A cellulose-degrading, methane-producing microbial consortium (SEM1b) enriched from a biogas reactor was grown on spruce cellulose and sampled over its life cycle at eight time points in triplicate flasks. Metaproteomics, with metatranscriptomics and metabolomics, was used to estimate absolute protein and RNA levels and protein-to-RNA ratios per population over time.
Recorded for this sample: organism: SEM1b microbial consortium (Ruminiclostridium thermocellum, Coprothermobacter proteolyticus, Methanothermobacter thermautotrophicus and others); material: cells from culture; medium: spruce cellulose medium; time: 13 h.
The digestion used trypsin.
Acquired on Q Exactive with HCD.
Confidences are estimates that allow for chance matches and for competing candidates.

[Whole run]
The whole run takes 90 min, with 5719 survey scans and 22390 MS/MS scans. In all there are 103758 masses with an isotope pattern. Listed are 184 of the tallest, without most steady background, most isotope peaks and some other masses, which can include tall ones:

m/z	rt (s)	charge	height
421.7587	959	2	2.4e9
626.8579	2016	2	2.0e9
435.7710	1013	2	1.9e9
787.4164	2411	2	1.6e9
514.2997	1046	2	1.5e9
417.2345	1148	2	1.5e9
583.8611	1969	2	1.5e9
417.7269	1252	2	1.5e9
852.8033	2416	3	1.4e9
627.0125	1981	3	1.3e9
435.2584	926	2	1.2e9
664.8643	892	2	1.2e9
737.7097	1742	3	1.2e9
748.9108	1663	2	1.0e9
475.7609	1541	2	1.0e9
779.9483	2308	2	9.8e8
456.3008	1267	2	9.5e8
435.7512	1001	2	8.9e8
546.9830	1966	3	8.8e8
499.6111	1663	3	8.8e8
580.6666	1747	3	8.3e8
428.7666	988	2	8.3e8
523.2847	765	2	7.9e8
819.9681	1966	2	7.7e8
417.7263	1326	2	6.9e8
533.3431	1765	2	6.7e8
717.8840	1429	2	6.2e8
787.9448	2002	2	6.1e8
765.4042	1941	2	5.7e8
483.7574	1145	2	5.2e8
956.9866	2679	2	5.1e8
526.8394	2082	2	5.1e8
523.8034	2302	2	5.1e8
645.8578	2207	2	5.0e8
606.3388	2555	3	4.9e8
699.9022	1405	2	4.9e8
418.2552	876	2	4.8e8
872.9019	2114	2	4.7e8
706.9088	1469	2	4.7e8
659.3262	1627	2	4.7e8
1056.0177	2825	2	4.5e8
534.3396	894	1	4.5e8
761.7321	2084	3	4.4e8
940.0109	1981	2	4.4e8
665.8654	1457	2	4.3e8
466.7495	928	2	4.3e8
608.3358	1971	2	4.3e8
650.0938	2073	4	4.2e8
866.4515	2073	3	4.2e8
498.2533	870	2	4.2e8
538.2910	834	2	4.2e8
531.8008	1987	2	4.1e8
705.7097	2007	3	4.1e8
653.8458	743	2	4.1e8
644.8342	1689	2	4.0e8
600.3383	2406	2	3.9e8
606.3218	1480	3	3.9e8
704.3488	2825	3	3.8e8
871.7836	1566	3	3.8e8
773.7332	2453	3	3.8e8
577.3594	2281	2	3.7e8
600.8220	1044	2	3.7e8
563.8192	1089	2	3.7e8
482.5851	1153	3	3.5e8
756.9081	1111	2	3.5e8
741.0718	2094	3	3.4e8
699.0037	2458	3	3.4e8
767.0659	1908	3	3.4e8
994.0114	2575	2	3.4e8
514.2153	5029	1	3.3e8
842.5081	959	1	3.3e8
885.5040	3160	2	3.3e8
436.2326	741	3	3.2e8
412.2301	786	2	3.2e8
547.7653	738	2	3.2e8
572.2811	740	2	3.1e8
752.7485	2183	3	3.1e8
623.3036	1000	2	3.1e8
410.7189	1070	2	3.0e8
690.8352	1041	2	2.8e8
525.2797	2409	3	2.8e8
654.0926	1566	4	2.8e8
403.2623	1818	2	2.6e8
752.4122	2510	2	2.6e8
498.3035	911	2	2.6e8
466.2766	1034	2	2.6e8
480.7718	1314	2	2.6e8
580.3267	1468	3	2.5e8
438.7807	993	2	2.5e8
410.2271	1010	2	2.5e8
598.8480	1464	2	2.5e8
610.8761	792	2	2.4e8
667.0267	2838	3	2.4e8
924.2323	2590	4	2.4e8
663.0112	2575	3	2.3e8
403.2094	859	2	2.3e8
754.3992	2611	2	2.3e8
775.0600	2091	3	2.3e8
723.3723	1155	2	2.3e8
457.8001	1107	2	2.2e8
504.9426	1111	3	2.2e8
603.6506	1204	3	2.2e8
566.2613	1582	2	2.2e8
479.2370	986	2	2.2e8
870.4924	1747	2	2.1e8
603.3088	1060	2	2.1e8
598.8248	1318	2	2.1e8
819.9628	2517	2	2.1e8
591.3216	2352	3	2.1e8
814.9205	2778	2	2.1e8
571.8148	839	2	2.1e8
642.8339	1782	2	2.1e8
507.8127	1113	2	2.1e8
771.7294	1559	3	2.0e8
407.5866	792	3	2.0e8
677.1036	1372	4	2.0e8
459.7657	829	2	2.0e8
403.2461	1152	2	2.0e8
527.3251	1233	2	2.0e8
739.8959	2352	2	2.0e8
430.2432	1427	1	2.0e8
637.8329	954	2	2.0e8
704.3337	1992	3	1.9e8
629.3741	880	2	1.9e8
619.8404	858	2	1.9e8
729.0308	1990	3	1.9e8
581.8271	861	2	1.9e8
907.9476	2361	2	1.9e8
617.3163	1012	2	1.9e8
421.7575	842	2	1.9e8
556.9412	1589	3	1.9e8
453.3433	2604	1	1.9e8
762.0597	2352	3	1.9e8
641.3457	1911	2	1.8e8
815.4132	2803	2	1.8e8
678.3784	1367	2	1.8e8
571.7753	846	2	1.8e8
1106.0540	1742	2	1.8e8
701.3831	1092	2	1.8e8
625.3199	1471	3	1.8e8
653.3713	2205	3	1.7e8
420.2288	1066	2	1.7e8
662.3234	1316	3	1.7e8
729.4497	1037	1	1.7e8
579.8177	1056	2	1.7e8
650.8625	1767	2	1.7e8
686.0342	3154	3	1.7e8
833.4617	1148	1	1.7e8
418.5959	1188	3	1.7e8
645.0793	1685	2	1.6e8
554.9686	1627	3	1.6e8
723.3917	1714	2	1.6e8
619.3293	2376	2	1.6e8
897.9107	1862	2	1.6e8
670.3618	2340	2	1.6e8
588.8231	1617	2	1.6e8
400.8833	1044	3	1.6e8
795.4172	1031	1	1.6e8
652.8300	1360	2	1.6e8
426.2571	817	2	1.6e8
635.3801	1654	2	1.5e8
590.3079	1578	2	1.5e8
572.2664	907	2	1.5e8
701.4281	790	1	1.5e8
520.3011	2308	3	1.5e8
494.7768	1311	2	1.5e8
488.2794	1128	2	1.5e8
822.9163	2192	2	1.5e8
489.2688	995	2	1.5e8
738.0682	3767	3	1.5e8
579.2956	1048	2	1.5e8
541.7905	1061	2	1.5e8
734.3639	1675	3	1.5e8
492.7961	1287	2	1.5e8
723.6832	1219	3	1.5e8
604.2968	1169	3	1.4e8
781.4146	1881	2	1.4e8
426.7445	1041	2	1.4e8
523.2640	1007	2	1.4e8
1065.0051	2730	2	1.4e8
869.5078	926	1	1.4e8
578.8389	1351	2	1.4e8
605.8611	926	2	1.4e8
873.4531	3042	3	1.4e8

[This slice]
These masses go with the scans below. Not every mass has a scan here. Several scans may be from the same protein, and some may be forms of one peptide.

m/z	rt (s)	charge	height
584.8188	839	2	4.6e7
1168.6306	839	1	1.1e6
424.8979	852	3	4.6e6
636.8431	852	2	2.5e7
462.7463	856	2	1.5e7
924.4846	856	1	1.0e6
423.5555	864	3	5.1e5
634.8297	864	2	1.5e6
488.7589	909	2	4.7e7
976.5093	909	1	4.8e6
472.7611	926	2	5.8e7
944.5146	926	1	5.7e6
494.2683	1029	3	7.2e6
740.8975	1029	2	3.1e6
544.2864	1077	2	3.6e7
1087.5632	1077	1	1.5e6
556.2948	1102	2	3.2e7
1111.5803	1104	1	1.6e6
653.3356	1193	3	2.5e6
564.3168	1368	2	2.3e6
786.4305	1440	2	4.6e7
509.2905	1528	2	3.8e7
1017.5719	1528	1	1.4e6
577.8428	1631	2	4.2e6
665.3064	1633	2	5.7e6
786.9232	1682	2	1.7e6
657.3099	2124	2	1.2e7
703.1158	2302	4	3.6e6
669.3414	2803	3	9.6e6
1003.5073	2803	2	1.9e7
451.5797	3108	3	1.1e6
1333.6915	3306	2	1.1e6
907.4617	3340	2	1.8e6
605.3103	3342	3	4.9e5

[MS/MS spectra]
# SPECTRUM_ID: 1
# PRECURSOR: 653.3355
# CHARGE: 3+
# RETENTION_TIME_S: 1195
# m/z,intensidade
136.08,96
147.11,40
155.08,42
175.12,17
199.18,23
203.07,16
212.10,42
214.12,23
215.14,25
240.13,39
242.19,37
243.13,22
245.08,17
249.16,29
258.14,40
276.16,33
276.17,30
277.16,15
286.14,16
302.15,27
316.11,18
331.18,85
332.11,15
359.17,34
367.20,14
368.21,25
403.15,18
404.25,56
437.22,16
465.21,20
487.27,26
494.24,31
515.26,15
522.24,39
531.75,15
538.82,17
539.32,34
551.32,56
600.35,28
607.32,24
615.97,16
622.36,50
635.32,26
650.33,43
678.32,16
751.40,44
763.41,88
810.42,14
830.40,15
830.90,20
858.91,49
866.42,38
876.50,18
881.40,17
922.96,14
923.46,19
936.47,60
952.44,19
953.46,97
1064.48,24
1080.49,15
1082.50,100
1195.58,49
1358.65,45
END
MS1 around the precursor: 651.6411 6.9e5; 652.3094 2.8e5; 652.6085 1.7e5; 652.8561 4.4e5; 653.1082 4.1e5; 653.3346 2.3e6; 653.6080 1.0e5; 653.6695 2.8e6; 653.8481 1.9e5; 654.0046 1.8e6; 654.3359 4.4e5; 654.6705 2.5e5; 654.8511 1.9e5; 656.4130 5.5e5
Peak assignments: 147.11 (y1+), 276.16 (y2+), 404.25 (y3+), 551.32 (y4+), 622.36 (y5+), 751.40 (y6+), 866.42 (y7+), 953.46 (y8+), 1082.50 (y9+), 1195.58 (y10+), 1358.65 (y11+), 830.40 (y14++), 858.91 (y15++), 242.19 (b2+), 600.35 (b6+), 763.41 (b7+), 876.50 (b8+), 258.14 (y2-H2O+), 367.20 (y6-H2O++), 155.08 (internal GP), 203.07 (internal SD), 212.10 (internal GPG), 215.14 (internal IE-CO), 243.13 (internal IE), 245.08 (internal DE), 249.16 (internal YI-CO), 276.17 (internal FK), 277.16 (internal YI), 302.15 (internal PGF), 316.11 (internal DEA), 332.11 (internal ESD), 359.17 (internal GPGF), 403.15 (internal SDEA), 465.21 (internal PGFY), 136.08 (imm. Y), 830.90 (y14++ isotope)
Sequences that fit:
- VK(me)GPGFYIESDEAFKEK | 80%

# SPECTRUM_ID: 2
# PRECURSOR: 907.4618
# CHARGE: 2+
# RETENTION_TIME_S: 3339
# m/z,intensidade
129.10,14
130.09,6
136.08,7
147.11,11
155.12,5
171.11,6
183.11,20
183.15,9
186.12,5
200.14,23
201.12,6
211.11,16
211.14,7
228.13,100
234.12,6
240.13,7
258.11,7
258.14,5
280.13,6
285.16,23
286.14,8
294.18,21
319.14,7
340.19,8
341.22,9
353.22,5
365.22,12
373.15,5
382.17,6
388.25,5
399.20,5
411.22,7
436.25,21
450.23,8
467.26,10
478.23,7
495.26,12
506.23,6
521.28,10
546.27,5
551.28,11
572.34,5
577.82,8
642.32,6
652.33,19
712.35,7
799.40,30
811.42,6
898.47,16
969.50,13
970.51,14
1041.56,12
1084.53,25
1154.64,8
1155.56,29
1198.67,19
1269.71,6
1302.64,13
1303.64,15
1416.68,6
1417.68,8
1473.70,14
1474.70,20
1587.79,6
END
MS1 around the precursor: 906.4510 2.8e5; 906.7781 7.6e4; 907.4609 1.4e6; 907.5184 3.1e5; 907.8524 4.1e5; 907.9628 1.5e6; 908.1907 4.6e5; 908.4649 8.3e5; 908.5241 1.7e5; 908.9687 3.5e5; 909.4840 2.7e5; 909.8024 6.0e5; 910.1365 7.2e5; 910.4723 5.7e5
Peak assignments: 147.11 (y1+), 294.18 (y2+), 365.22 (y3+), 436.25 (y4+), 551.28 (y5+), 652.33 (y6+), 799.40 (y7+), 898.47 (y8+), 969.50 (y9+), 1084.53 (y10+), 1155.56 (y11+), 1302.64 (y12+), 1416.68 (y13+), 1473.70 (y14+), 228.13 (b2+), 341.22 (b3+), 129.10 (y1-H2O+), 130.09 (y1-NH3+), 211.11 (b2-NH3+), 495.26 (b5-NH3+), 642.32 (b6-NH3+), 200.14 (a2+), 171.11 (internal LG), 258.11 (internal ADA), 285.16 (internal NLG), 286.14 (internal DAV), 319.14 (internal GNF), 399.20 (internal NLGN), 970.51 (y9+ isotope), 1303.64 (y12+ isotope), 1417.68 (y13+ isotope), 1474.70 (y14+ isotope)
Sequences that fit:
- INLGNFADAVFTDAAFK | 99%

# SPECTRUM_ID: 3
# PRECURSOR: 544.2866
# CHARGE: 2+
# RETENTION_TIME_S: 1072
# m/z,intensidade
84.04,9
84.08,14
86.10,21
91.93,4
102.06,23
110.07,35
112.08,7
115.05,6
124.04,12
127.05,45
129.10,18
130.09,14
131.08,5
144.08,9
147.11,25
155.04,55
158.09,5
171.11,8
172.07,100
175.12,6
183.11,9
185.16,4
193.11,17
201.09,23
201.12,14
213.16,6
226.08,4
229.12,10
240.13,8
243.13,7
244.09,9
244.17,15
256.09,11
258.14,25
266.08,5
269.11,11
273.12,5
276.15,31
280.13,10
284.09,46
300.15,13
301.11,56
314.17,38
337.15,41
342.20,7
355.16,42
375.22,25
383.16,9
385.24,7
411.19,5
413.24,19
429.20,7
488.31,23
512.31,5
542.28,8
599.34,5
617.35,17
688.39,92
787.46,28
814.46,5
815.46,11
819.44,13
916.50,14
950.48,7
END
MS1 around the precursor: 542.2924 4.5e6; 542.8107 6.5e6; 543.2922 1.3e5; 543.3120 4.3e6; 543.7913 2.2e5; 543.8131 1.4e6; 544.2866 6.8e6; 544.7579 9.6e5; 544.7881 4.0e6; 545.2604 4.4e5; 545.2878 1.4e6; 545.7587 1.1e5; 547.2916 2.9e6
Peak assignments: 147.11 (y1+), 276.15 (y2+), 375.22 (y3+), 488.31 (y4+), 617.35 (y5+), 688.39 (y6+), 787.46 (y7+), 916.50 (y8+), 172.07 (b2+), 301.11 (b3+), 129.10 (y1-H2O+), 130.09 (y1-NH3+), 258.14 (y2-H2O+), 599.34 (y5-H2O+), 155.04 (b2-NH3+), 284.09 (b3-NH3+), 383.16 (b4-NH3+), 144.08 (a2+), 273.12 (a3+), 171.11 (internal VA), 185.16 (internal LV-CO), 201.09 (internal AE), 201.12 (internal EV-CO), 213.16 (internal LV), 226.08 (internal NE-H2O), 229.12 (internal EV), 243.13 (internal EL), 244.09 (internal NE), 300.15 (internal EVA), 314.17 (internal AEL), 342.20 (internal ELV), 413.24 (internal VAEL), 429.20 (internal EVAE), 84.04 (imm. E-H2O), 84.08 (imm. K-NH3), 86.10 (imm. L/I), 102.06 (imm. E)
Sequences that fit:
- GNEVAELVEK | 99%

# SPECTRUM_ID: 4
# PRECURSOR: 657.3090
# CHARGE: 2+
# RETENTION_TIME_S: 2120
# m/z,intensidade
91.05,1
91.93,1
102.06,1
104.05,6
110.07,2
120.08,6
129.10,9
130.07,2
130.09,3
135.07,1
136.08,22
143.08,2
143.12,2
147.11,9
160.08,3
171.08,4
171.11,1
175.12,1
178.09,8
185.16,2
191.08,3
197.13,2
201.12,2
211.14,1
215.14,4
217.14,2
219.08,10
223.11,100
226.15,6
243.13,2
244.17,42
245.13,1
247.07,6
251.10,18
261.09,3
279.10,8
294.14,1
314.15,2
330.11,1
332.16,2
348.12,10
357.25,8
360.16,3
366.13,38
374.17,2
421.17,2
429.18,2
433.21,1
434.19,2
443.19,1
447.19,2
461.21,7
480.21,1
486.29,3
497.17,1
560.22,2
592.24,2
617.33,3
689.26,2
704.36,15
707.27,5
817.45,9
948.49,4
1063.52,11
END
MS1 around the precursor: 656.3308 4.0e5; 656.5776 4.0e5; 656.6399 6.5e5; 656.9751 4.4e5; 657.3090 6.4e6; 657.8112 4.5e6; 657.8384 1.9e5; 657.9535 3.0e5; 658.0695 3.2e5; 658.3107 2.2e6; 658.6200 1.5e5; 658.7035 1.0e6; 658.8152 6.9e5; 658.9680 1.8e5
Peak assignments: 147.11 (y1+), 244.17 (y2+), 357.25 (y3+), 486.29 (y4+), 617.33 (y5+), 704.36 (y6+), 817.45 (y7+), 948.49 (y8+), 1063.52 (y9+), 251.10 (b2+), 366.13 (b3+), 497.17 (b4+), 129.10 (y1-H2O+), 130.09 (y1-NH3+), 226.15 (y2-H2O+), 348.12 (b3-H2O+), 592.24 (b5-H2O+), 223.11 (a2+), 191.08 (internal SM-CO), 201.12 (internal LS), 211.14 (internal LP), 215.14 (internal EL-CO), 217.14 (internal ML-CO), 219.08 (internal SM), 243.13 (internal EL), 245.13 (internal ML), 247.07 (internal DM), 261.09 (internal ME), 279.10 (internal YD), 314.15 (internal MLS-H2O), 332.16 (internal MLS), 360.16 (internal DML), 374.17 (internal MEL), 447.19 (internal DMLS), 461.21 (internal LSME), 102.06 (imm. E), 104.05 (imm. M), 136.08 (imm. Y)
Sequences that fit:
- SYDMLSMELPK | 99%

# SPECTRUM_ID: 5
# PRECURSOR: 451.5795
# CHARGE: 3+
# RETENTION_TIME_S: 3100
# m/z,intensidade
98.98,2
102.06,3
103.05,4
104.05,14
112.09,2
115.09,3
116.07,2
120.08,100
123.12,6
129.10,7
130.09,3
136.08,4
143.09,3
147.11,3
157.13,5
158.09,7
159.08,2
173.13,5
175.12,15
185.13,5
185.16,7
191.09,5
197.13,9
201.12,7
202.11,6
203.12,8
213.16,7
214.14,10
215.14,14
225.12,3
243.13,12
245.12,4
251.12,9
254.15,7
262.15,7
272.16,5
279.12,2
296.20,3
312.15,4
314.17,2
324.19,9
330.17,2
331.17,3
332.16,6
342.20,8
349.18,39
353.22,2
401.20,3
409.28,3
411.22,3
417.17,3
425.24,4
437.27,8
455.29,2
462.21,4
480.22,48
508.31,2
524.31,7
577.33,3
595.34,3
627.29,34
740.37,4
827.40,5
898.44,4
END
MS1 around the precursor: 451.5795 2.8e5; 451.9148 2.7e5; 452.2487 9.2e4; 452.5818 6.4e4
Peak assignments: 175.12 (y1+), 262.15 (y2+), 349.18 (y3+), 480.22 (y4+), 627.29 (y5+), 740.37 (y6+), 827.40 (y7+), 898.44 (y8+), 243.13 (b2+), 342.20 (b3+), 455.29 (b4+), 158.09 (y1-NH3+), 245.12 (y2-NH3+), 331.17 (y3-H2O+), 332.16 (y3-NH3+), 462.21 (y4-H2O+), 225.12 (b2-H2O+), 324.19 (b3-H2O+), 437.27 (b4-H2O+), 508.31 (b5-H2O+), 595.34 (b6-H2O+), 102.06 (a1+), 215.14 (a2+), 157.13 (internal LA-CO), 159.08 (internal AS), 173.13 (internal SL-CO), 185.13 (internal LA), 185.16 (internal LV-CO), 201.12 (internal SL), 213.16 (internal LV), 251.12 (internal FM-CO), 254.15 (internal LAS-H2O), 272.16 (internal LAS), 279.12 (internal FM), 104.05 (imm. M), 112.09 (imm. R-NH3), 120.08 (imm. F)
Sequences that fit:
- ELVLASLFMSSR | 99%

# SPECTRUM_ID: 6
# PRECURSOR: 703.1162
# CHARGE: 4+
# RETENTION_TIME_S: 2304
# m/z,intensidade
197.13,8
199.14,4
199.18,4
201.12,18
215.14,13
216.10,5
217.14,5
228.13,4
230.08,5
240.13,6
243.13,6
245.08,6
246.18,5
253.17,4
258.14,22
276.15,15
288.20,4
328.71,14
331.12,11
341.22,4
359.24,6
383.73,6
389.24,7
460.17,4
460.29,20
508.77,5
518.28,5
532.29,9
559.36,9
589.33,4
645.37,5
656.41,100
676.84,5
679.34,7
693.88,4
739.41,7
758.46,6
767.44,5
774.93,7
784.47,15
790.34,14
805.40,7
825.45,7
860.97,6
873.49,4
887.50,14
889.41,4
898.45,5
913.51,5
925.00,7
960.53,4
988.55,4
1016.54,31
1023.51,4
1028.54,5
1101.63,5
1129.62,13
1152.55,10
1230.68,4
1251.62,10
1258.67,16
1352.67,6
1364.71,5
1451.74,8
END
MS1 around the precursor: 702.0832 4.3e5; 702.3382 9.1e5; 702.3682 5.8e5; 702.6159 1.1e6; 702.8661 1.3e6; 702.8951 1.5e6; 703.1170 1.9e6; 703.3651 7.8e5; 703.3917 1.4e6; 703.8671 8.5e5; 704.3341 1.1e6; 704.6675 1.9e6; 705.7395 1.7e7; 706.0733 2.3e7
Peak assignments: no assignments
Sequences that fit: no reliable match

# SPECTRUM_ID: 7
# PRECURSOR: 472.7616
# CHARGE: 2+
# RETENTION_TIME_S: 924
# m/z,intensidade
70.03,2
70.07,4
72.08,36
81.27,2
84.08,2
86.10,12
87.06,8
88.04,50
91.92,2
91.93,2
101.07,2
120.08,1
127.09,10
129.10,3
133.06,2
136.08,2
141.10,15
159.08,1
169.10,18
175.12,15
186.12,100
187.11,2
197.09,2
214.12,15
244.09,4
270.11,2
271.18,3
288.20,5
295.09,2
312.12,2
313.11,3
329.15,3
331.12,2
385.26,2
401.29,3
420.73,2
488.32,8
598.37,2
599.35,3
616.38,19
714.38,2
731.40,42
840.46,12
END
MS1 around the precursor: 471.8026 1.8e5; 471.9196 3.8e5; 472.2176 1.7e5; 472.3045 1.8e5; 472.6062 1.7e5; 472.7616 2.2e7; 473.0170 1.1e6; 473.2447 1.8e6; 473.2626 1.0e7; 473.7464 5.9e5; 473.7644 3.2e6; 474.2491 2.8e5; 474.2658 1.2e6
Peak assignments: 175.12 (y1+), 288.20 (y2+), 488.32 (y4+), 616.38 (y6+), 731.40 (y7+), 214.12 (b2+), 329.15 (b3+), 271.18 (y2-NH3+), 598.37 (y6-H2O+), 599.35 (y6-NH3+), 714.38 (y7-NH3+), 197.09 (b2-NH3+), 312.12 (b3-NH3+), 87.06 (a1+), 186.12 (a2+), 244.09 (internal DGA), 72.08 (imm. V), 86.10 (imm. L/I), 88.04 (imm. D)
Sequences that fit:
- NVDGATVIR | 99%

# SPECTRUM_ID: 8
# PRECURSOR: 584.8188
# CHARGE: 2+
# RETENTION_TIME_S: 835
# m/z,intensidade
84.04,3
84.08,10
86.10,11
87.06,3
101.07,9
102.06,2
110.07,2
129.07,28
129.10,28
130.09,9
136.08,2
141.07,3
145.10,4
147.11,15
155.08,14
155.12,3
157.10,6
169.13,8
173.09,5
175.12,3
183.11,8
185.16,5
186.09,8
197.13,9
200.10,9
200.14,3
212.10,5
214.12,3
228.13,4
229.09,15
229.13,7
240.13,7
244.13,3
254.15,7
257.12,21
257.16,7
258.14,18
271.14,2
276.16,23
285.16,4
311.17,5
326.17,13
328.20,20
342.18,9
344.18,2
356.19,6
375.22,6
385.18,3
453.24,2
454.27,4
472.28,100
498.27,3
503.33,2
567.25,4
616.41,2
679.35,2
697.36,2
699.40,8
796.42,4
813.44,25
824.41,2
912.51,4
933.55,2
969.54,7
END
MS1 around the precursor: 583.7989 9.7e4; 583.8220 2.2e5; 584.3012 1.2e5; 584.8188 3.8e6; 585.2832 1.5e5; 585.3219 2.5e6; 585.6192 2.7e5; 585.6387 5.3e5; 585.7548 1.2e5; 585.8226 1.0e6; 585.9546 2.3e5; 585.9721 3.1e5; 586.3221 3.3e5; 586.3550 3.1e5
Peak assignments: 147.11 (y1+), 276.16 (y2+), 375.22 (y3+), 472.28 (y4+), 699.40 (y6+), 813.44 (y7+), 912.51 (y8+), 969.54 (y9+), 129.07 (b2+), 200.10 (b3+), 257.12 (b4+), 356.19 (b5+), 697.36 (b8+), 129.10 (y1-H2O+), 130.09 (y1-NH3+), 258.14 (y2-H2O+), 454.27 (y4-H2O+), 796.42 (y7-NH3+), 567.25 (b7-NH3+), 679.35 (b8-H2O+), 101.07 (a2+), 229.13 (a4+), 328.20 (a5+), 157.10 (internal GV), 169.13 (internal PV-CO), 186.09 (internal GAG), 197.13 (internal PV), 200.14 (internal NI-CO), 214.12 (internal VN), 228.13 (internal NI), 229.09 (internal NN), 271.14 (internal GVN), 285.16 (internal GAGV), 326.17 (internal PVE), 342.18 (internal NNI), 385.18 (internal GVNN), 84.04 (imm. E-H2O), 84.08 (imm. K-NH3), 86.10 (imm. L/I), 87.06 (imm. N), 102.06 (imm. E)
Sequences that fit:
- AGAGVNNIPVEK | 99%

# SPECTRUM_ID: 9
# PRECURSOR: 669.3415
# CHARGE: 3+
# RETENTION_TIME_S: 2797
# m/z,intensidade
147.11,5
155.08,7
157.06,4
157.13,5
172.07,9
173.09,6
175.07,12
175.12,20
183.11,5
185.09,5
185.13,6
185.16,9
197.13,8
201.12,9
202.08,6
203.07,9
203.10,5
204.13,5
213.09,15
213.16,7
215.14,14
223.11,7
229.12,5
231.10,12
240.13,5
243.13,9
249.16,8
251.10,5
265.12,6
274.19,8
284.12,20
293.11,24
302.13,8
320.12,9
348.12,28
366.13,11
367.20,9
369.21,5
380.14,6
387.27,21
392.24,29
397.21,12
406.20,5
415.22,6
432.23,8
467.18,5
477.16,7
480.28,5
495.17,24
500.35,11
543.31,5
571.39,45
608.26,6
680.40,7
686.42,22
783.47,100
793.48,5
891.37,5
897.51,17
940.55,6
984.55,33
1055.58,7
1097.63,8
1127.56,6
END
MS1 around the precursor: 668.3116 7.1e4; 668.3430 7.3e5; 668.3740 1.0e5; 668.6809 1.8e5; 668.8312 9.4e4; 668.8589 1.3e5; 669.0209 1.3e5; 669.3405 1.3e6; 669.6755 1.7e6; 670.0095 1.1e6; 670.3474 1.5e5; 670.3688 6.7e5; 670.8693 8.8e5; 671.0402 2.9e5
Peak assignments: 175.12 (y1+), 274.19 (y2+), 387.27 (y3+), 500.35 (y4+), 571.39 (y5+), 686.42 (y6+), 783.47 (y7+), 392.24 (y7++), 897.51 (y8+), 984.55 (y9+), 1097.63 (y10+), 203.07 (b2+), 366.13 (b3+), 495.17 (b4+), 608.26 (b5+), 348.12 (b3-H2O+), 477.16 (b4-H2O+), 891.37 (b8-H2O+), 175.07 (a2+), 467.18 (a4+), 155.08 (internal AT-H2O), 157.13 (internal IA-CO), 173.09 (internal AT), 183.11 (internal IS-H2O), 185.09 (internal PD-CO), 185.13 (internal IA), 185.16 (internal LV-CO), 201.12 (internal IS), 202.08 (internal SN), 203.10 (internal TE-CO), 213.09 (internal PD), 213.16 (internal LV), 215.14 (internal EI-CO), 223.11 (internal SY-CO), 231.10 (internal TE), 243.13 (internal EI), 251.10 (internal SY), 265.12 (internal YE-CO), 284.12 (internal PDA), 293.11 (internal YE), 302.13 (internal ATE), 380.14 (internal SYE), 397.21 (internal PDAI), 406.20 (internal YEI), 415.22 (internal EIAT)
Sequences that fit:
- DSYEIATEISNPDAILVR | 99%

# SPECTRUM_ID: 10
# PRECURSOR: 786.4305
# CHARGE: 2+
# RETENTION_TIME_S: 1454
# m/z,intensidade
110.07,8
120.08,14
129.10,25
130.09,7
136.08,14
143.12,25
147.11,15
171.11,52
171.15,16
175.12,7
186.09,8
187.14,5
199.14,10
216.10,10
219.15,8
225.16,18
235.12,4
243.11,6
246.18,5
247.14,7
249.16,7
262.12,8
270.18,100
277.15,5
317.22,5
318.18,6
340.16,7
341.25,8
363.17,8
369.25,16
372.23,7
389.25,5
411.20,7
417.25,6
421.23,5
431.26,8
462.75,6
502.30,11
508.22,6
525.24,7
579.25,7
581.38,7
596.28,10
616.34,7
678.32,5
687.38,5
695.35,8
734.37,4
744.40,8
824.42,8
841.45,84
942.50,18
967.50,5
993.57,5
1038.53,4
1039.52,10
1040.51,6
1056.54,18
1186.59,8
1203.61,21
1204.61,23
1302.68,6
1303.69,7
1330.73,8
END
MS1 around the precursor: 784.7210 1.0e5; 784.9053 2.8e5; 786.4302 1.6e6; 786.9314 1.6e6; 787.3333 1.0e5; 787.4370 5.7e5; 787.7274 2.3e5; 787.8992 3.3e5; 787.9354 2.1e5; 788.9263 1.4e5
Peak assignments: 147.11 (y1+), 246.18 (y2+), 317.22 (y3+), 431.26 (y4+), 502.30 (y5+), 616.34 (y6+), 687.38 (y7+), 744.40 (y8+), 841.45 (y9+), 421.23 (y9++), 942.50 (y10+), 1056.54 (y11+), 1203.61 (y12+), 1302.68 (y13+), 171.11 (b2+), 270.18 (b3+), 369.25 (b4+), 129.10 (y1-H2O+), 130.09 (y1-NH3+), 824.42 (y9-NH3+), 462.75 (y10-H2O++), 1038.53 (y11-H2O+), 1039.52 (y11-NH3+), 1186.59 (y12-NH3+), 143.12 (a2+), 341.25 (a4+), 171.15 (internal VV-CO), 186.09 (internal AN), 199.14 (internal VV), 216.10 (internal NT), 219.15 (internal VF-CO), 243.11 (internal GAN), 247.14 (internal VF), 262.12 (internal FN), 340.16 (internal PGAN), 363.17 (internal FNT), 411.20 (internal PGANA), 525.24 (internal PGANAN), 120.08 (imm. F), 1204.61 (y12+ isotope), 1303.69 (y13+ isotope)
Sequences that fit:
- GIVVFNTPGANANAVK | 99%

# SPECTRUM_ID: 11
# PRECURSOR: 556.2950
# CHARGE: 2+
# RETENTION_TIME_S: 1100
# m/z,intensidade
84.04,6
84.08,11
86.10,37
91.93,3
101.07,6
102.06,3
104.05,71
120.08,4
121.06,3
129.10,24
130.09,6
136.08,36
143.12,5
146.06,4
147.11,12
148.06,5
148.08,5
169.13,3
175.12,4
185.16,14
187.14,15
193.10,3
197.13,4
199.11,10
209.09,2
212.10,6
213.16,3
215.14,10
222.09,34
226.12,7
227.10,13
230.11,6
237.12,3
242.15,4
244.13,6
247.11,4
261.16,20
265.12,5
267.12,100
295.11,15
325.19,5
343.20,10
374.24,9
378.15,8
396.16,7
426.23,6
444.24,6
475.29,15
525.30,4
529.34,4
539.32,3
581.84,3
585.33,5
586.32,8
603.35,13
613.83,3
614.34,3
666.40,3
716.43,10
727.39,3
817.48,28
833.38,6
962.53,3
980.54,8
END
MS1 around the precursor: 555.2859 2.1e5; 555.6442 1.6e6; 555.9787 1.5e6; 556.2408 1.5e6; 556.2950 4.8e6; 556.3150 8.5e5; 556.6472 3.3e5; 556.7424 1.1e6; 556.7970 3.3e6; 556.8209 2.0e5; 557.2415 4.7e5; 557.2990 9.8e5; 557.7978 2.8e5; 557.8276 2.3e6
Peak assignments: 147.11 (y1+), 261.16 (y2+), 374.24 (y3+), 475.29 (y4+), 603.35 (y5+), 716.43 (y6+), 817.48 (y7+), 980.54 (y8+), 295.11 (b2+), 396.16 (b3+), 129.10 (y1-H2O+), 130.09 (y1-NH3+), 244.13 (y2-NH3+), 585.33 (y5-H2O+), 586.32 (y5-NH3+), 962.53 (y8-H2O+), 378.15 (b3-H2O+), 267.12 (a2+), 187.14 (internal TI-CO), 197.13 (internal TI-H2O), 212.10 (internal QT-H2O), 215.14 (internal TI), 230.11 (internal QT), 237.12 (internal YT-CO), 242.15 (internal IQ), 247.11 (internal YT-H2O), 265.12 (internal YT), 325.19 (internal TIQ-H2O), 343.20 (internal TIQ), 444.24 (internal TIQT), 84.04 (imm. Q-NH3), 84.08 (imm. K-NH3), 86.10 (imm. L/I), 101.07 (imm. Q), 104.05 (imm. M), 136.08 (imm. Y)
Sequences that fit:
- MYTIQTLNK | 99%

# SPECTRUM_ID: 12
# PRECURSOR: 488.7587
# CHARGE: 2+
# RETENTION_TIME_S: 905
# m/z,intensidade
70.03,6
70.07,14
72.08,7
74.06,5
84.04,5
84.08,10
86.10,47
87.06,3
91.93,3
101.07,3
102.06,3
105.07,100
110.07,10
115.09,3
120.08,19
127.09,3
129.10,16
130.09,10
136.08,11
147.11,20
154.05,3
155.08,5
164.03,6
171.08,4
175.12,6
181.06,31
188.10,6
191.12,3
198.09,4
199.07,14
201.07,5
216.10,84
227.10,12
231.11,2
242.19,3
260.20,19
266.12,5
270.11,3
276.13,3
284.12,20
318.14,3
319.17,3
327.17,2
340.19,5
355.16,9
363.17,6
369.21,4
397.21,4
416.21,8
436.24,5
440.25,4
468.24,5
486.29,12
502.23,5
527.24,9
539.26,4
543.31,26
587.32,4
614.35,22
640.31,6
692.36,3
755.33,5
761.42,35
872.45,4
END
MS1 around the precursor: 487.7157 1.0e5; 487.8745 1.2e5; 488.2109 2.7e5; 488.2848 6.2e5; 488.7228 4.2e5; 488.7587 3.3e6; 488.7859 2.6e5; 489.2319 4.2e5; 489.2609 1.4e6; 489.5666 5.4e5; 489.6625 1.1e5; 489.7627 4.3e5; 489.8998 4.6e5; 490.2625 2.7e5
Peak assignments: 147.11 (y1+), 260.20 (y2+), 486.29 (y4+), 543.31 (y5+), 614.35 (y6+), 761.42 (y7+), 216.10 (b2+), 363.17 (b3+), 129.10 (y1-H2O+), 130.09 (y1-NH3+), 242.19 (y2-H2O+), 872.45 (y8-NH3+), 436.24 (y8-H2O++), 198.09 (b2-H2O+), 199.07 (b2-NH3+), 188.10 (a2+), 127.09 (internal GP-CO), 155.08 (internal GP), 227.10 (internal PE), 276.13 (internal QF), 284.12 (internal GPE), 340.19 (internal PEI), 355.16 (internal AGPE), 397.21 (internal GPEI), 70.07 (imm. P), 84.04 (imm. E-H2O), 84.08 (imm. K-NH3), 86.10 (imm. L/I), 101.07 (imm. Q), 102.06 (imm. E), 120.08 (imm. F)
Sequences that fit:
- SQFAGPEIK | 99%

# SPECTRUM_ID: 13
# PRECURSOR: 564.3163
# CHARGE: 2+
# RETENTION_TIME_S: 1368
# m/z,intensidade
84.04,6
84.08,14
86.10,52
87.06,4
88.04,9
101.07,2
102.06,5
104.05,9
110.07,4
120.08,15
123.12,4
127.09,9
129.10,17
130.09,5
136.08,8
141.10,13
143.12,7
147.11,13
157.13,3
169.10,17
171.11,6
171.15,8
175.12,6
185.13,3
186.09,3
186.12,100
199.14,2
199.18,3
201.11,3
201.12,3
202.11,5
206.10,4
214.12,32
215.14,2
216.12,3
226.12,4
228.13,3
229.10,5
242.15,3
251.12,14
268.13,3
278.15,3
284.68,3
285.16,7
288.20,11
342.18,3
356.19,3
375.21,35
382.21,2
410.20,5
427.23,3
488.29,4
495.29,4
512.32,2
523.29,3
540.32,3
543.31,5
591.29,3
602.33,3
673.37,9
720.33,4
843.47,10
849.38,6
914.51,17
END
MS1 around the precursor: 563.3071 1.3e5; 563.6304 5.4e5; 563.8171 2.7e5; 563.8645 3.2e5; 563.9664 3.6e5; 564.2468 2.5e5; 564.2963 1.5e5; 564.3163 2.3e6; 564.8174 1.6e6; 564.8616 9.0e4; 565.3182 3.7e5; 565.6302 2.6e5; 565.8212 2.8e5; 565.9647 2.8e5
Peak assignments: 147.11 (y1+), 278.15 (y2+), 375.21 (y3+), 488.29 (y4+), 602.33 (y5+), 673.37 (y6+), 843.47 (y8+), 914.51 (y9+), 214.12 (b2+), 285.16 (b3+), 342.18 (b4+), 129.10 (y1-H2O+), 130.09 (y1-NH3+), 268.13 (b3-NH3+), 87.06 (a1+), 186.12 (a2+), 143.12 (internal VA-CO), 157.13 (internal IA-CO), 171.11 (internal VA), 185.13 (internal IA), 186.09 (internal AN), 201.11 (internal PM-CO), 228.13 (internal NL), 229.10 (internal PM), 242.15 (internal AGI), 356.19 (internal GIAN), 84.08 (imm. K-NH3), 86.10 (imm. L/I), 104.05 (imm. M)
Sequences that fit:
- NVAGIANLPMK | 99%

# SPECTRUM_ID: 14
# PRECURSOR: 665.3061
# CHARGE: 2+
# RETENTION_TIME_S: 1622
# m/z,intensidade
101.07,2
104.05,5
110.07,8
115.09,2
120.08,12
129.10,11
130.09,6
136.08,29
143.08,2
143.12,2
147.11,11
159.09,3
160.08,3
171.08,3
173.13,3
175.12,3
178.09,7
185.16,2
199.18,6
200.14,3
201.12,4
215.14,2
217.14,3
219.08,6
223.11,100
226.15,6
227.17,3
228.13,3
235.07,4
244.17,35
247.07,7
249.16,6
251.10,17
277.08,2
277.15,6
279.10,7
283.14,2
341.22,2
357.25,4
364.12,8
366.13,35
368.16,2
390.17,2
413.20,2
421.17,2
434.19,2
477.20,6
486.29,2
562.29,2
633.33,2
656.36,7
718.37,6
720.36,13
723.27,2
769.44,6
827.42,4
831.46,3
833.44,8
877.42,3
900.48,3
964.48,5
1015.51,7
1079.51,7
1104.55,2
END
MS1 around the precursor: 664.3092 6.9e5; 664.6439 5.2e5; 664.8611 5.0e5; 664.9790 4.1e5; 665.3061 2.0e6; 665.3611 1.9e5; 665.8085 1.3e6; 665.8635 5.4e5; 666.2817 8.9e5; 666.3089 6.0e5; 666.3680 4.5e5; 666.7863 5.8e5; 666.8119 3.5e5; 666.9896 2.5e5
Against scan 4, the neutral mass is about 15.99 Da heavier. Shared peaks include scan 4's b2+, b3+, y1+, y2+, y3+ and y4+. Moved by the same mass: that scan's y5+ to 633.33, y6+ to 720.36, y7+ to 833.44, y8+ to 964.48, y9+ to 1079.51.
Peak assignments: 147.11 (y1+), 244.17 (y2+), 357.25 (y3+), 486.29 (y4+), 633.33 (y5+), 720.36 (y6+), 833.44 (y7+), 964.48 (y8+), 1079.51 (y9+), 251.10 (b2+), 366.13 (b3+), 129.10 (y1-H2O+), 130.09 (y1-NH3+), 226.15 (y2-H2O+), 656.36 (y6-CH4SO+), 769.44 (y7-CH4SO+), 900.48 (y8-CH4SO+), 1015.51 (y9-CH4SO+), 223.11 (a2+), 173.13 (internal LS-CO), 201.12 (internal LS), 219.08 (internal DM-CO), 235.07 (internal SM(ox)), 247.07 (internal DM), 277.08 (internal M(ox)E), 279.10 (internal YD), 364.12 (internal SM(ox)E), 390.17 (internal M(ox)EL), 477.20 (internal LSM(ox)E), 104.05 (imm. M), 136.08 (imm. Y)
Sequences that fit:
- SYDMLSM(ox)ELPK | 99%

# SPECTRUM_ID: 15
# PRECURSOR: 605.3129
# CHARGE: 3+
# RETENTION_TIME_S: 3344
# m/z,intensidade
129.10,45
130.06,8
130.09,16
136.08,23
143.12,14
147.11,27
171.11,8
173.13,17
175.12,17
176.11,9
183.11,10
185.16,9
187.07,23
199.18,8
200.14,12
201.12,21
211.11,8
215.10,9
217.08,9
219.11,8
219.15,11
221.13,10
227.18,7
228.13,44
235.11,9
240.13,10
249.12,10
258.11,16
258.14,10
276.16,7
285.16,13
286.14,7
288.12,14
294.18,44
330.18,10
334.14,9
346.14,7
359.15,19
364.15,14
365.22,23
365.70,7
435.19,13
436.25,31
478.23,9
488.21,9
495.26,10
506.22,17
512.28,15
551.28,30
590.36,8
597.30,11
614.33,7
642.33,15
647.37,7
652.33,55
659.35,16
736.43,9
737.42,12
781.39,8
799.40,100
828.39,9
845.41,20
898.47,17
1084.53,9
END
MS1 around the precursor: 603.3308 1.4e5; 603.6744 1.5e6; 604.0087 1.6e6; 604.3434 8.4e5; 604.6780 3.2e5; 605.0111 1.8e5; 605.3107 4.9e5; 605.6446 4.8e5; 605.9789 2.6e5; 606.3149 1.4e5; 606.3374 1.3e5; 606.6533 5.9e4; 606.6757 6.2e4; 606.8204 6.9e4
The same neutral mass as scan 2, at another charge and at about the same time. Shared peaks include scan 2's y2+, y3+, y4+, y5+, y6+, y7+, y8+ and y10+.
Peak assignments: 147.11 (y1+), 294.18 (y2+), 365.22 (y3+), 183.11 (y3++), 436.25 (y4+), 551.28 (y5+), 652.33 (y6+), 799.40 (y7+), 898.47 (y8+), 1084.53 (y10+), 228.13 (b2+), 512.28 (b5+), 659.35 (b6+), 845.41 (b8+), 129.10 (y1-H2O+), 130.09 (y1-NH3+), 781.39 (y7-H2O+), 211.11 (b2-NH3+), 495.26 (b5-NH3+), 642.33 (b6-NH3+), 828.39 (b8-NH3+), 200.14 (a2+), 143.12 (internal LG-CO), 171.11 (internal LG), 187.07 (internal AD), 217.08 (internal TD), 219.11 (internal FA), 221.13 (internal FT-CO), 249.12 (internal FT), 258.11 (internal ADA), 285.16 (internal NLG), 286.14 (internal DAV), 288.12 (internal TDA), 334.14 (internal FAD), 346.14 (internal FTD-H2O), 359.15 (internal TDAA), 364.15 (internal FTD), 435.19 (internal FTDA)
Sequences that fit:
- INLGNFADAVFTDAAFK | 90%

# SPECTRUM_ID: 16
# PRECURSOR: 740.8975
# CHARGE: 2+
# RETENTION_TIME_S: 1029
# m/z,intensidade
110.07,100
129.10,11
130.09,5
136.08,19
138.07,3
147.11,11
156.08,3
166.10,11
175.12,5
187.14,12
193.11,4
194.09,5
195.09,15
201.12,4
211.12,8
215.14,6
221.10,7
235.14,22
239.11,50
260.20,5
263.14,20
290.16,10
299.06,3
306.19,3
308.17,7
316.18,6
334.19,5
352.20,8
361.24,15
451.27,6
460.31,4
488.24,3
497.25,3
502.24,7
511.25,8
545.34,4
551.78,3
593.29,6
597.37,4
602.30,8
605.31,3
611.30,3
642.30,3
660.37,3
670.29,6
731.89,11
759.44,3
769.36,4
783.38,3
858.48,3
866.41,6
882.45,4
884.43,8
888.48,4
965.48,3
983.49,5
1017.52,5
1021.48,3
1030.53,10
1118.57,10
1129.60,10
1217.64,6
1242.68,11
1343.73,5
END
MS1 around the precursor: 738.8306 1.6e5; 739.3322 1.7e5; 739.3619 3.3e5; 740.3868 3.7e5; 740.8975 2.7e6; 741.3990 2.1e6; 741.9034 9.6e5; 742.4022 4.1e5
Peak assignments: 175.12 (y1+), 545.34 (y4+), 660.37 (y5+), 759.44 (y6+), 888.48 (y7+), 1017.52 (y8+), 1118.57 (y9+), 1217.64 (y10+), 263.14 (b2+), 235.14 (a2+), 136.08 (imm. Y)
Sequences that fit:
- VYVTEEVDEKLR at M+1 | 90%

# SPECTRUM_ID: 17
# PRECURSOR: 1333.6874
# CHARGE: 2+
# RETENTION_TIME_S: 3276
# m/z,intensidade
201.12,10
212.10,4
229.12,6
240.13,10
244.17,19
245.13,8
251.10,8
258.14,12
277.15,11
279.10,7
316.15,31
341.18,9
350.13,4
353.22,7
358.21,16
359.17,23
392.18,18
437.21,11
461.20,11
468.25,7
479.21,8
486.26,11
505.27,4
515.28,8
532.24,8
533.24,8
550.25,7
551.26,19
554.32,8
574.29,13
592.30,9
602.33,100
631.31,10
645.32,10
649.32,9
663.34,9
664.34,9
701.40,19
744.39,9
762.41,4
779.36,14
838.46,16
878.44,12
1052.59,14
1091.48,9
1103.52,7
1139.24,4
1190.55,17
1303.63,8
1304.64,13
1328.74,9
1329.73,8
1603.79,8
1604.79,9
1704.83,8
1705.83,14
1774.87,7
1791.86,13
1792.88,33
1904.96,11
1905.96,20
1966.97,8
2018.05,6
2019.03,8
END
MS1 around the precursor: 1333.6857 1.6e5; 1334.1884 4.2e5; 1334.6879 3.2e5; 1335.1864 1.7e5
Peak assignments: 244.17 (y2+), 358.21 (y3+), 505.27 (y4+), 602.33 (y5+), 701.40 (y6+), 838.46 (y7+), 1052.59 (y9+), 1328.74 (y11+), 1603.79 (y13+), 1704.83 (y14+), 1791.86 (y15+), 1904.96 (y16+), 2018.05 (y17+), 258.14 (b3+), 486.26 (b5+), 649.32 (b6+), 762.41 (b7+), 341.18 (y3-NH3+), 1774.87 (y15-NH3+), 240.13 (b3-H2O+), 353.22 (b4-H2O+), 468.25 (b5-H2O+), 631.31 (b6-H2O+), 744.39 (b7-H2O+), 201.12 (internal SL), 212.10 (internal NP), 229.12 (internal LD), 245.13 (internal PF), 251.10 (internal DY-CO), 277.15 (internal YL), 279.10 (internal DY), 316.15 (internal SLD), 359.17 (internal PFN), 392.18 (internal LDY), 479.21 (internal SLDY), 1604.79 (y13+ isotope), 1705.83 (y14+ isotope), 1905.96 (y16+ isotope), 2019.03 (y17+ isotope)
Sequences that fit:
- AVSLDYLLSTC(cam)DYITIHVPFNPK | 99%

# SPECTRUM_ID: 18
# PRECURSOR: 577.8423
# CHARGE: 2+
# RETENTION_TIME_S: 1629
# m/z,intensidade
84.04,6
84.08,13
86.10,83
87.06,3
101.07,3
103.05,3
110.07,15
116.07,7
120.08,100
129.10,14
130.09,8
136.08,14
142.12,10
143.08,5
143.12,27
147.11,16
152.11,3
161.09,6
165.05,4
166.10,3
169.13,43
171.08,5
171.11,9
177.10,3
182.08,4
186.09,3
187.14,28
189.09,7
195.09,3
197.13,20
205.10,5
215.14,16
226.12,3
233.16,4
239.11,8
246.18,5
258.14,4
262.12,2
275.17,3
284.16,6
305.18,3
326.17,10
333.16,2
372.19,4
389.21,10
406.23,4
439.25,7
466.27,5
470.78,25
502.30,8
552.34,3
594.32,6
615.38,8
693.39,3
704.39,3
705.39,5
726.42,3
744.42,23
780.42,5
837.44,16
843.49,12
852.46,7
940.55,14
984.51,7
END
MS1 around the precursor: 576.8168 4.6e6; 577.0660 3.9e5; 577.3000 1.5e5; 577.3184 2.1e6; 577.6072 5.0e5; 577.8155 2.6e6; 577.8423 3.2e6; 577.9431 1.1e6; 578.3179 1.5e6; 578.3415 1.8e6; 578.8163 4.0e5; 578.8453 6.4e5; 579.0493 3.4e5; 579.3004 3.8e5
Peak assignments: 147.11 (y1+), 275.17 (y2+), 389.21 (y3+), 502.30 (y4+), 615.38 (y5+), 744.42 (y6+), 843.49 (y7+), 940.55 (y8+), 470.78 (y8++), 215.14 (b2+), 129.10 (y1-H2O+), 130.09 (y1-NH3+), 258.14 (y2-NH3+), 372.19 (y3-NH3+), 726.42 (y6-H2O+), 197.13 (b2-H2O+), 187.14 (a2+), 326.17 (internal PVE), 439.25 (internal PVEL), 552.34 (internal PVELL), 84.04 (imm. E-H2O), 84.08 (imm. K-NH3), 86.10 (imm. L/I), 87.06 (imm. N), 101.07 (imm. Q)
Sequences that fit:
- ITPVELLNQK | 99%

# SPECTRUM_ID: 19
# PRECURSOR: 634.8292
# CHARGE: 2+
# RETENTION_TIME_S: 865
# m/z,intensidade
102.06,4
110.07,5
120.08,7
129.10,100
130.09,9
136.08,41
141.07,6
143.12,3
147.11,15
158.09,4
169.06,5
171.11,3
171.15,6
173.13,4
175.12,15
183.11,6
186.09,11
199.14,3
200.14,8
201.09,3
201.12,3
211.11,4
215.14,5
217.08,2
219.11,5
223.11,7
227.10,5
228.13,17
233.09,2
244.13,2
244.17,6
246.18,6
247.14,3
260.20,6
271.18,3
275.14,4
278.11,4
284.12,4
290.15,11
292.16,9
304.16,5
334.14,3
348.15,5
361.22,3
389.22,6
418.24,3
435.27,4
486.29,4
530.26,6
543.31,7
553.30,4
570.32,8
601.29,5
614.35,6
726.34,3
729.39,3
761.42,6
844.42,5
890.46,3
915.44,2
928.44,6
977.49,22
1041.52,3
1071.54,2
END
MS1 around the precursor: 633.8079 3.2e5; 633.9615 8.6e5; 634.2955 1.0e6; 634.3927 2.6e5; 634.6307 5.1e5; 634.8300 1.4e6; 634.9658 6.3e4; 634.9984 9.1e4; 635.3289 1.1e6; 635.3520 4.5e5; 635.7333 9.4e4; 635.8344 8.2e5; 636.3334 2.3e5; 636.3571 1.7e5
Relative to scan 12, this peptide measures about 292.14 Da heavier. Recurring here: that scan's y1+, y2+, y4+, y5+, y6+ and y7+.
Peak assignments: 147.11 (y1+), 260.20 (y2+), 486.29 (y4+), 543.31 (y5+), 614.35 (y6+), 761.42 (y7+), 890.46 (y8+), 977.49 (y9+), 553.30 (y10++), 292.16 (b2+), 726.34 (b6+), 129.10 (y1-H2O+), 130.09 (y1-NH3+), 275.14 (b2-NH3+), 284.12 (internal GPE), 348.15 (internal Q(deam)FA), 102.06 (imm. E), 120.08 (imm. F), 136.08 (imm. Y)
Sequences that fit:
- YKSQ(deam)FAGPEIK | 99%

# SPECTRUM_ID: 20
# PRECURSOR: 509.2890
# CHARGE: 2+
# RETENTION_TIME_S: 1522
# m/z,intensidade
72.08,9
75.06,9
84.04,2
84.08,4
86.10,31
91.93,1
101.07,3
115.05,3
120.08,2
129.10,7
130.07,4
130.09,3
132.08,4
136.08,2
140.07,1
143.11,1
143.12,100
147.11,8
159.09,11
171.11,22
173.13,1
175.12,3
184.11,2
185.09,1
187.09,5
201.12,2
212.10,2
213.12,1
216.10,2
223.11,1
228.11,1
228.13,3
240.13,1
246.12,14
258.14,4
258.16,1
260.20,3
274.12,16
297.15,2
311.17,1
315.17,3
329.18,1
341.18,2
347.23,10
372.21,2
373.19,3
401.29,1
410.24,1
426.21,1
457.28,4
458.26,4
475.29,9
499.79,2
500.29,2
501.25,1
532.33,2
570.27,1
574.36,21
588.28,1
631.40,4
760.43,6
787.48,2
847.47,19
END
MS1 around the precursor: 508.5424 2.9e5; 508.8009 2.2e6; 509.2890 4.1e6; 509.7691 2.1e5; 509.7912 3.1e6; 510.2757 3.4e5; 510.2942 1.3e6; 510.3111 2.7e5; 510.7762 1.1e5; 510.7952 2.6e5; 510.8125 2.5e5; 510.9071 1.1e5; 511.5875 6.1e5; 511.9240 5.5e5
Peak assignments: 147.11 (y1+), 260.20 (y2+), 347.23 (y3+), 475.29 (y4+), 574.36 (y5+), 760.43 (y6+), 847.47 (y7+), 171.11 (b2+), 258.14 (b3+), 129.10 (y1-H2O+), 130.09 (y1-NH3+), 457.28 (y4-H2O+), 458.26 (y4-NH3+), 372.21 (y6-NH3++), 240.13 (b3-H2O+), 426.21 (b4-H2O+), 143.12 (a2+), 173.13 (internal IS-CO), 201.12 (internal IS), 216.10 (internal QS), 228.13 (internal VQ), 246.12 (internal SW-CO), 274.12 (internal SW), 297.15 (internal VQS-H2O), 311.17 (internal QSL-H2O), 315.17 (internal VQS), 329.18 (internal QSL), 373.19 (internal SWV), 501.25 (internal SWVQ), 72.08 (imm. V), 84.04 (imm. Q-NH3), 84.08 (imm. K-NH3), 86.10 (imm. L/I), 101.07 (imm. Q), 159.09 (imm. W)
Sequences that fit:
- GISWVQSLK | 99%

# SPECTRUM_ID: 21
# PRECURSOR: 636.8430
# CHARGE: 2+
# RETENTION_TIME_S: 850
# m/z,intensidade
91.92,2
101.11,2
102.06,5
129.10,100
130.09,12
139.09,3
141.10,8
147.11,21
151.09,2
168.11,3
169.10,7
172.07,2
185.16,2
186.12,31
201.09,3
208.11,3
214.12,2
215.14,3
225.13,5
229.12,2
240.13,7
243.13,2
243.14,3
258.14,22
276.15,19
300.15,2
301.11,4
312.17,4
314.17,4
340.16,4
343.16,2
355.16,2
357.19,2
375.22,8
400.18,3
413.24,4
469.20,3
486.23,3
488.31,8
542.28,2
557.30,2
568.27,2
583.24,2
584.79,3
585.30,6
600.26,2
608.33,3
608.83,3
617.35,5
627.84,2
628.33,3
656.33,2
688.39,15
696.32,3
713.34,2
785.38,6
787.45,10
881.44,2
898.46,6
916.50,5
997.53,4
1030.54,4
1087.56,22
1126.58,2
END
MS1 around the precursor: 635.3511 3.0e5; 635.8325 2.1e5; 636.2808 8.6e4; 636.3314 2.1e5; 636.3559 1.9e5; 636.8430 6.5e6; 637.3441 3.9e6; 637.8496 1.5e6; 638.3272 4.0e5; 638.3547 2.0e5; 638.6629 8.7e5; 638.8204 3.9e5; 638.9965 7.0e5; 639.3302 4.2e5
Against scan 3, this peptide measures about 185.11 Da heavier. Recurring here: that scan's y1+, y2+, y3+, y4+, y5+, y6+, y7+ and y8+. Shifted by that mass: scan 3's b2+ to 357.19 (b4+ here), b3+ to 486.23 (b5+ here).
Peak assignments: 147.11 (y1+), 276.15 (y2+), 375.22 (y3+), 488.31 (y4+), 617.35 (y5+), 688.39 (y6+), 787.45 (y7+), 916.50 (y8+), 1030.54 (y9+), 1087.56 (y10+), 608.33 (y11++), 186.12 (b2+), 243.14 (b3+), 357.19 (b4+), 486.23 (b5+), 585.30 (b6+), 656.33 (b7+), 785.38 (b8+), 898.46 (b9+), 997.53 (b10+), 1126.58 (b11+), 129.10 (y1-H2O+), 130.09 (y1-NH3+), 258.14 (y2-H2O+), 168.11 (b2-H2O+), 169.10 (b2-NH3+), 225.13 (b3-H2O+), 340.16 (b4-NH3+), 469.20 (b5-NH3+), 568.27 (b6-NH3+), 881.44 (b9-NH3+), 557.30 (a6+), 627.84 (p-H2O++), 628.33 (p-NH3++), 172.07 (internal GN), 201.09 (internal AE), 215.14 (internal EL-CO), 229.12 (internal EV), 243.13 (internal EL), 300.15 (internal EVA), 301.11 (internal GNE), 314.17 (internal AEL), 343.16 (internal NEV), 400.18 (internal GNEV), 413.24 (internal VAEL), 101.11 (imm. K), 102.06 (imm. E), 608.83 (y11++ isotope)
Sequences that fit:
- GKGNEVAELVEK | 99%

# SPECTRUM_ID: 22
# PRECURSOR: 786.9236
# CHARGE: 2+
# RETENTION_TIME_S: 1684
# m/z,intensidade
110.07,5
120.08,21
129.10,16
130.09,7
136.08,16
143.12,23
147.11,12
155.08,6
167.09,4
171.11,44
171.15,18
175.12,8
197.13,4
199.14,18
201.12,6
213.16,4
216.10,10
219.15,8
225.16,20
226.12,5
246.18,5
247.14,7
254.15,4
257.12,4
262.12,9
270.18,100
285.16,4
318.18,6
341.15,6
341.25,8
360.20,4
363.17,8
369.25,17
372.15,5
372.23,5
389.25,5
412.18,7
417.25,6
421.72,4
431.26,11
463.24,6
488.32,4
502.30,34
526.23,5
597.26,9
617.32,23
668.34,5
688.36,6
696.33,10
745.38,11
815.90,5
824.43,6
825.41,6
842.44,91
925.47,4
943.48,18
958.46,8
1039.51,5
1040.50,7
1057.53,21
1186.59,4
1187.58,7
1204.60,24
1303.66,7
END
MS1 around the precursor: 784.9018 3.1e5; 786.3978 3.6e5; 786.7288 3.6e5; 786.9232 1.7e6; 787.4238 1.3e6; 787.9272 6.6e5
Compared with scan 10, this peptide measures about 0.99 Da heavier. Recurring here: that scan's b2+, b3+, b4+, y1+, y2+, y4+ and y5+. Moved by the same mass, divided by the ion's charge: that scan's y6+ to 617.32, y7+ to 688.36, y8+ to 745.38, y9+ to 842.44, y9++ to 421.72.
Peak assignments: 147.11 (y1+), 246.18 (y2+), 431.26 (y4+), 502.30 (y5+), 617.32 (y6+), 688.36 (y7+), 745.38 (y8+), 842.44 (y9+), 421.72 (y9++), 943.48 (y10+), 1057.53 (y11+), 1204.60 (y12+), 1303.66 (y13+), 171.11 (b2+), 270.18 (b3+), 369.25 (b4+), 129.10 (y1-H2O+), 130.09 (y1-NH3+), 825.41 (y9-NH3+), 925.47 (y10-H2O+), 463.24 (y10-H2O++), 1039.51 (y11-H2O+), 1040.50 (y11-NH3+), 1186.59 (y12-H2O+), 1187.58 (y12-NH3+), 143.12 (a2+), 341.25 (a4+), 155.08 (internal PG), 171.15 (internal VV-CO), 199.14 (internal VV), 213.16 (internal IV), 216.10 (internal NT), 219.15 (internal VF-CO), 226.12 (internal PGA), 247.14 (internal VF), 257.12 (internal ANA), 262.12 (internal FN), 285.16 (internal NAV), 341.15 (internal PGAN(deam)), 363.17 (internal FNT), 372.15 (internal AN(deam)AN), 412.18 (internal PGAN(deam)A), 526.23 (internal PGAN(deam)AN), 120.08 (imm. F)
Sequences that fit:
- GIVVFNTPGAN(deam)ANAVK | 99%

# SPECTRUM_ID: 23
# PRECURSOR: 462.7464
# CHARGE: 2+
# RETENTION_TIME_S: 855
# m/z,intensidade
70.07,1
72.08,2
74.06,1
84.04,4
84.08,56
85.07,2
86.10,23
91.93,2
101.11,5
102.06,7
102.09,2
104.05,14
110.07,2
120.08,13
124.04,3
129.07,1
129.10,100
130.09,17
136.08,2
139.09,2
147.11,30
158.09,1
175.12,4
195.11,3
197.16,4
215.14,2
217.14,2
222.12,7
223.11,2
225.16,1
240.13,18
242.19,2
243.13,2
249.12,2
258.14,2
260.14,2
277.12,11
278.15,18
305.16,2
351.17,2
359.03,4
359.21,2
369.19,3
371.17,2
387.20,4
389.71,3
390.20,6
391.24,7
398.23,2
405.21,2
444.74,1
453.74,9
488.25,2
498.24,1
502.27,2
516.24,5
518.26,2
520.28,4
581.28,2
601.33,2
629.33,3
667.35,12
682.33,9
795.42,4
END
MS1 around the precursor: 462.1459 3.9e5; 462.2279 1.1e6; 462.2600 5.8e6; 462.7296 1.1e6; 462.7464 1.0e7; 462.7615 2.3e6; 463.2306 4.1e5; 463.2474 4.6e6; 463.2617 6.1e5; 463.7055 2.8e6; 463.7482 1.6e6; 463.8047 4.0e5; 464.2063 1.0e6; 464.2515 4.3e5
Peak assignments: 147.11 (y1+), 278.15 (y2+), 391.24 (y3+), 520.28 (y4+), 667.35 (y5+), 398.23 (y6++), 258.14 (b2+), 405.21 (b3+), 129.10 (y1-H2O+), 130.09 (y1-NH3+), 260.14 (y2-H2O+), 502.27 (y4-H2O+), 389.71 (y6-NH3++), 240.13 (b2-H2O+), 387.20 (b3-H2O+), 516.24 (b4-H2O+), 629.33 (b5-H2O+), 102.06 (a1+), 453.74 (p-H2O++), 215.14 (internal EI-CO), 243.13 (internal EI), 249.12 (internal FE-CO), 277.12 (internal FE), 390.20 (internal FEI), 84.04 (imm. E-H2O), 84.08 (imm. K-NH3), 86.10 (imm. L/I), 101.11 (imm. K), 104.05 (imm. M), 120.08 (imm. F)
Sequences that fit:
- EKFEIMK | 99%

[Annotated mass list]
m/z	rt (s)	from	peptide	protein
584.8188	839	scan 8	AGAGVNNIPVEK	D-3-phosphoglycerate dehydrogenase (A3DJV2)
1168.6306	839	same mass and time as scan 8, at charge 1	AGAGVNNIPVEK	D-3-phosphoglycerate dehydrogenase (A3DJV2)
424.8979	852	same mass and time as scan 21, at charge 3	GKGNEVAELVEK	D-3-phosphoglycerate dehydrogenase (A3DJV2)
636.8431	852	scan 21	GKGNEVAELVEK	D-3-phosphoglycerate dehydrogenase (A3DJV2)
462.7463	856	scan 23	EKFEIMK	D-3-phosphoglycerate dehydrogenase (A3DJV2)
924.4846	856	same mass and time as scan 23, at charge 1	EKFEIMK	D-3-phosphoglycerate dehydrogenase (A3DJV2)
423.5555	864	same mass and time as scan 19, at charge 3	YKSQ(deam)FAGPEIK	D-3-phosphoglycerate dehydrogenase (A3DJV2)
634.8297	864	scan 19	YKSQ(deam)FAGPEIK	D-3-phosphoglycerate dehydrogenase (A3DJV2)
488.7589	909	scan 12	SQFAGPEIK	D-3-phosphoglycerate dehydrogenase (A3DJV2)
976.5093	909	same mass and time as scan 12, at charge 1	SQFAGPEIK	D-3-phosphoglycerate dehydrogenase (A3DJV2)
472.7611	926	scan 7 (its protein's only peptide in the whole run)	NVDGATVIR	Uncharacterized protein (B5Y8W0) (rests on one peptide)
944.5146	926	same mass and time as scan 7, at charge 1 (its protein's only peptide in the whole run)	NVDGATVIR	Uncharacterized protein (B5Y8W0) (rests on one peptide)
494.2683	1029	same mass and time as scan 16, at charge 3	VYVTEEVDEKLR at M+1	Alanyl-tRNA synthetase (Alanine--tRNA ligase) (AlaRS), putative (B5YA28)
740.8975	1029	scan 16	VYVTEEVDEKLR at M+1	Alanyl-tRNA synthetase (Alanine--tRNA ligase) (AlaRS), putative (B5YA28)
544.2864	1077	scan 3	GNEVAELVEK	D-3-phosphoglycerate dehydrogenase (A3DJV2)
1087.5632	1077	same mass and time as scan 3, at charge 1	GNEVAELVEK	D-3-phosphoglycerate dehydrogenase (A3DJV2)
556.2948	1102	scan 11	MYTIQTLNK	D-3-phosphoglycerate dehydrogenase (A3DJV2)
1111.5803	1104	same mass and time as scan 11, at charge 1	MYTIQTLNK	D-3-phosphoglycerate dehydrogenase (A3DJV2)
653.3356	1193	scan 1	VK(me)GPGFYIESDEAFKEK (uncertain)	Alanyl-tRNA synthetase (Alanine--tRNA ligase) (AlaRS), putative (B5YA28), if the peptide is right
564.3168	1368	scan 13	NVAGIANLPMK	Glycosyltransferase 36 (A3DJQ6)
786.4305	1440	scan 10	GIVVFNTPGANANAVK	D-3-phosphoglycerate dehydrogenase (A3DJV2)
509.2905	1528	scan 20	GISWVQSLK	D-3-phosphoglycerate dehydrogenase (A3DJV2)
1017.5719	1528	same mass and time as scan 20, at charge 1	GISWVQSLK	D-3-phosphoglycerate dehydrogenase (A3DJV2)
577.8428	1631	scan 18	ITPVELLNQK	Glycosyltransferase 36 (A3DJQ6)
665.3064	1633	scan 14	SYDMLSM(ox)ELPK	D-3-phosphoglycerate dehydrogenase (A3DJV2)
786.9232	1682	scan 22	GIVVFNTPGAN(deam)ANAVK	D-3-phosphoglycerate dehydrogenase (A3DJV2)
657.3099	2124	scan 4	SYDMLSMELPK	D-3-phosphoglycerate dehydrogenase (A3DJV2)
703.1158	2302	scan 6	unlabelled	-
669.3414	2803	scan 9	DSYEIATEISNPDAILVR	D-3-phosphoglycerate dehydrogenase (A3DJV2)
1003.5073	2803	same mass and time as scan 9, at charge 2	DSYEIATEISNPDAILVR	D-3-phosphoglycerate dehydrogenase (A3DJV2)
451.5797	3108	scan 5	ELVLASLFMSSR	D-3-phosphoglycerate dehydrogenase (A3DJV2)
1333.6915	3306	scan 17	AVSLDYLLSTC(cam)DYITIHVPFNPK	D-3-phosphoglycerate dehydrogenase (A3DJV2)
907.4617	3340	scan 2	INLGNFADAVFTDAAFK	Glycosyltransferase 36 (A3DJQ6)
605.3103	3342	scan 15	INLGNFADAVFTDAAFK	Glycosyltransferase 36 (A3DJQ6)

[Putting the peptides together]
- Scans 2, 13, 15 and 18: 3 peptides of Glycosyltransferase 36 (Cthe_2989, A3DJQ6, Acetivibrio thermocellus). These scans cover residues 12-21 and 26-53 of its 984 residues.
- Scans 3, 4, 5, 8, 9, 10, 11, 12, 14, 17, 19, 20, 21, 22 and 23: 13 peptides of D-3-phosphoglycerate dehydrogenase (Cthe_3035, A3DJV2, Acetivibrio thermocellus). These scans cover residues 1-9, 21-49, 57-68, 73-100, 105-136, 185-207 and 215-221 of its 391 residues.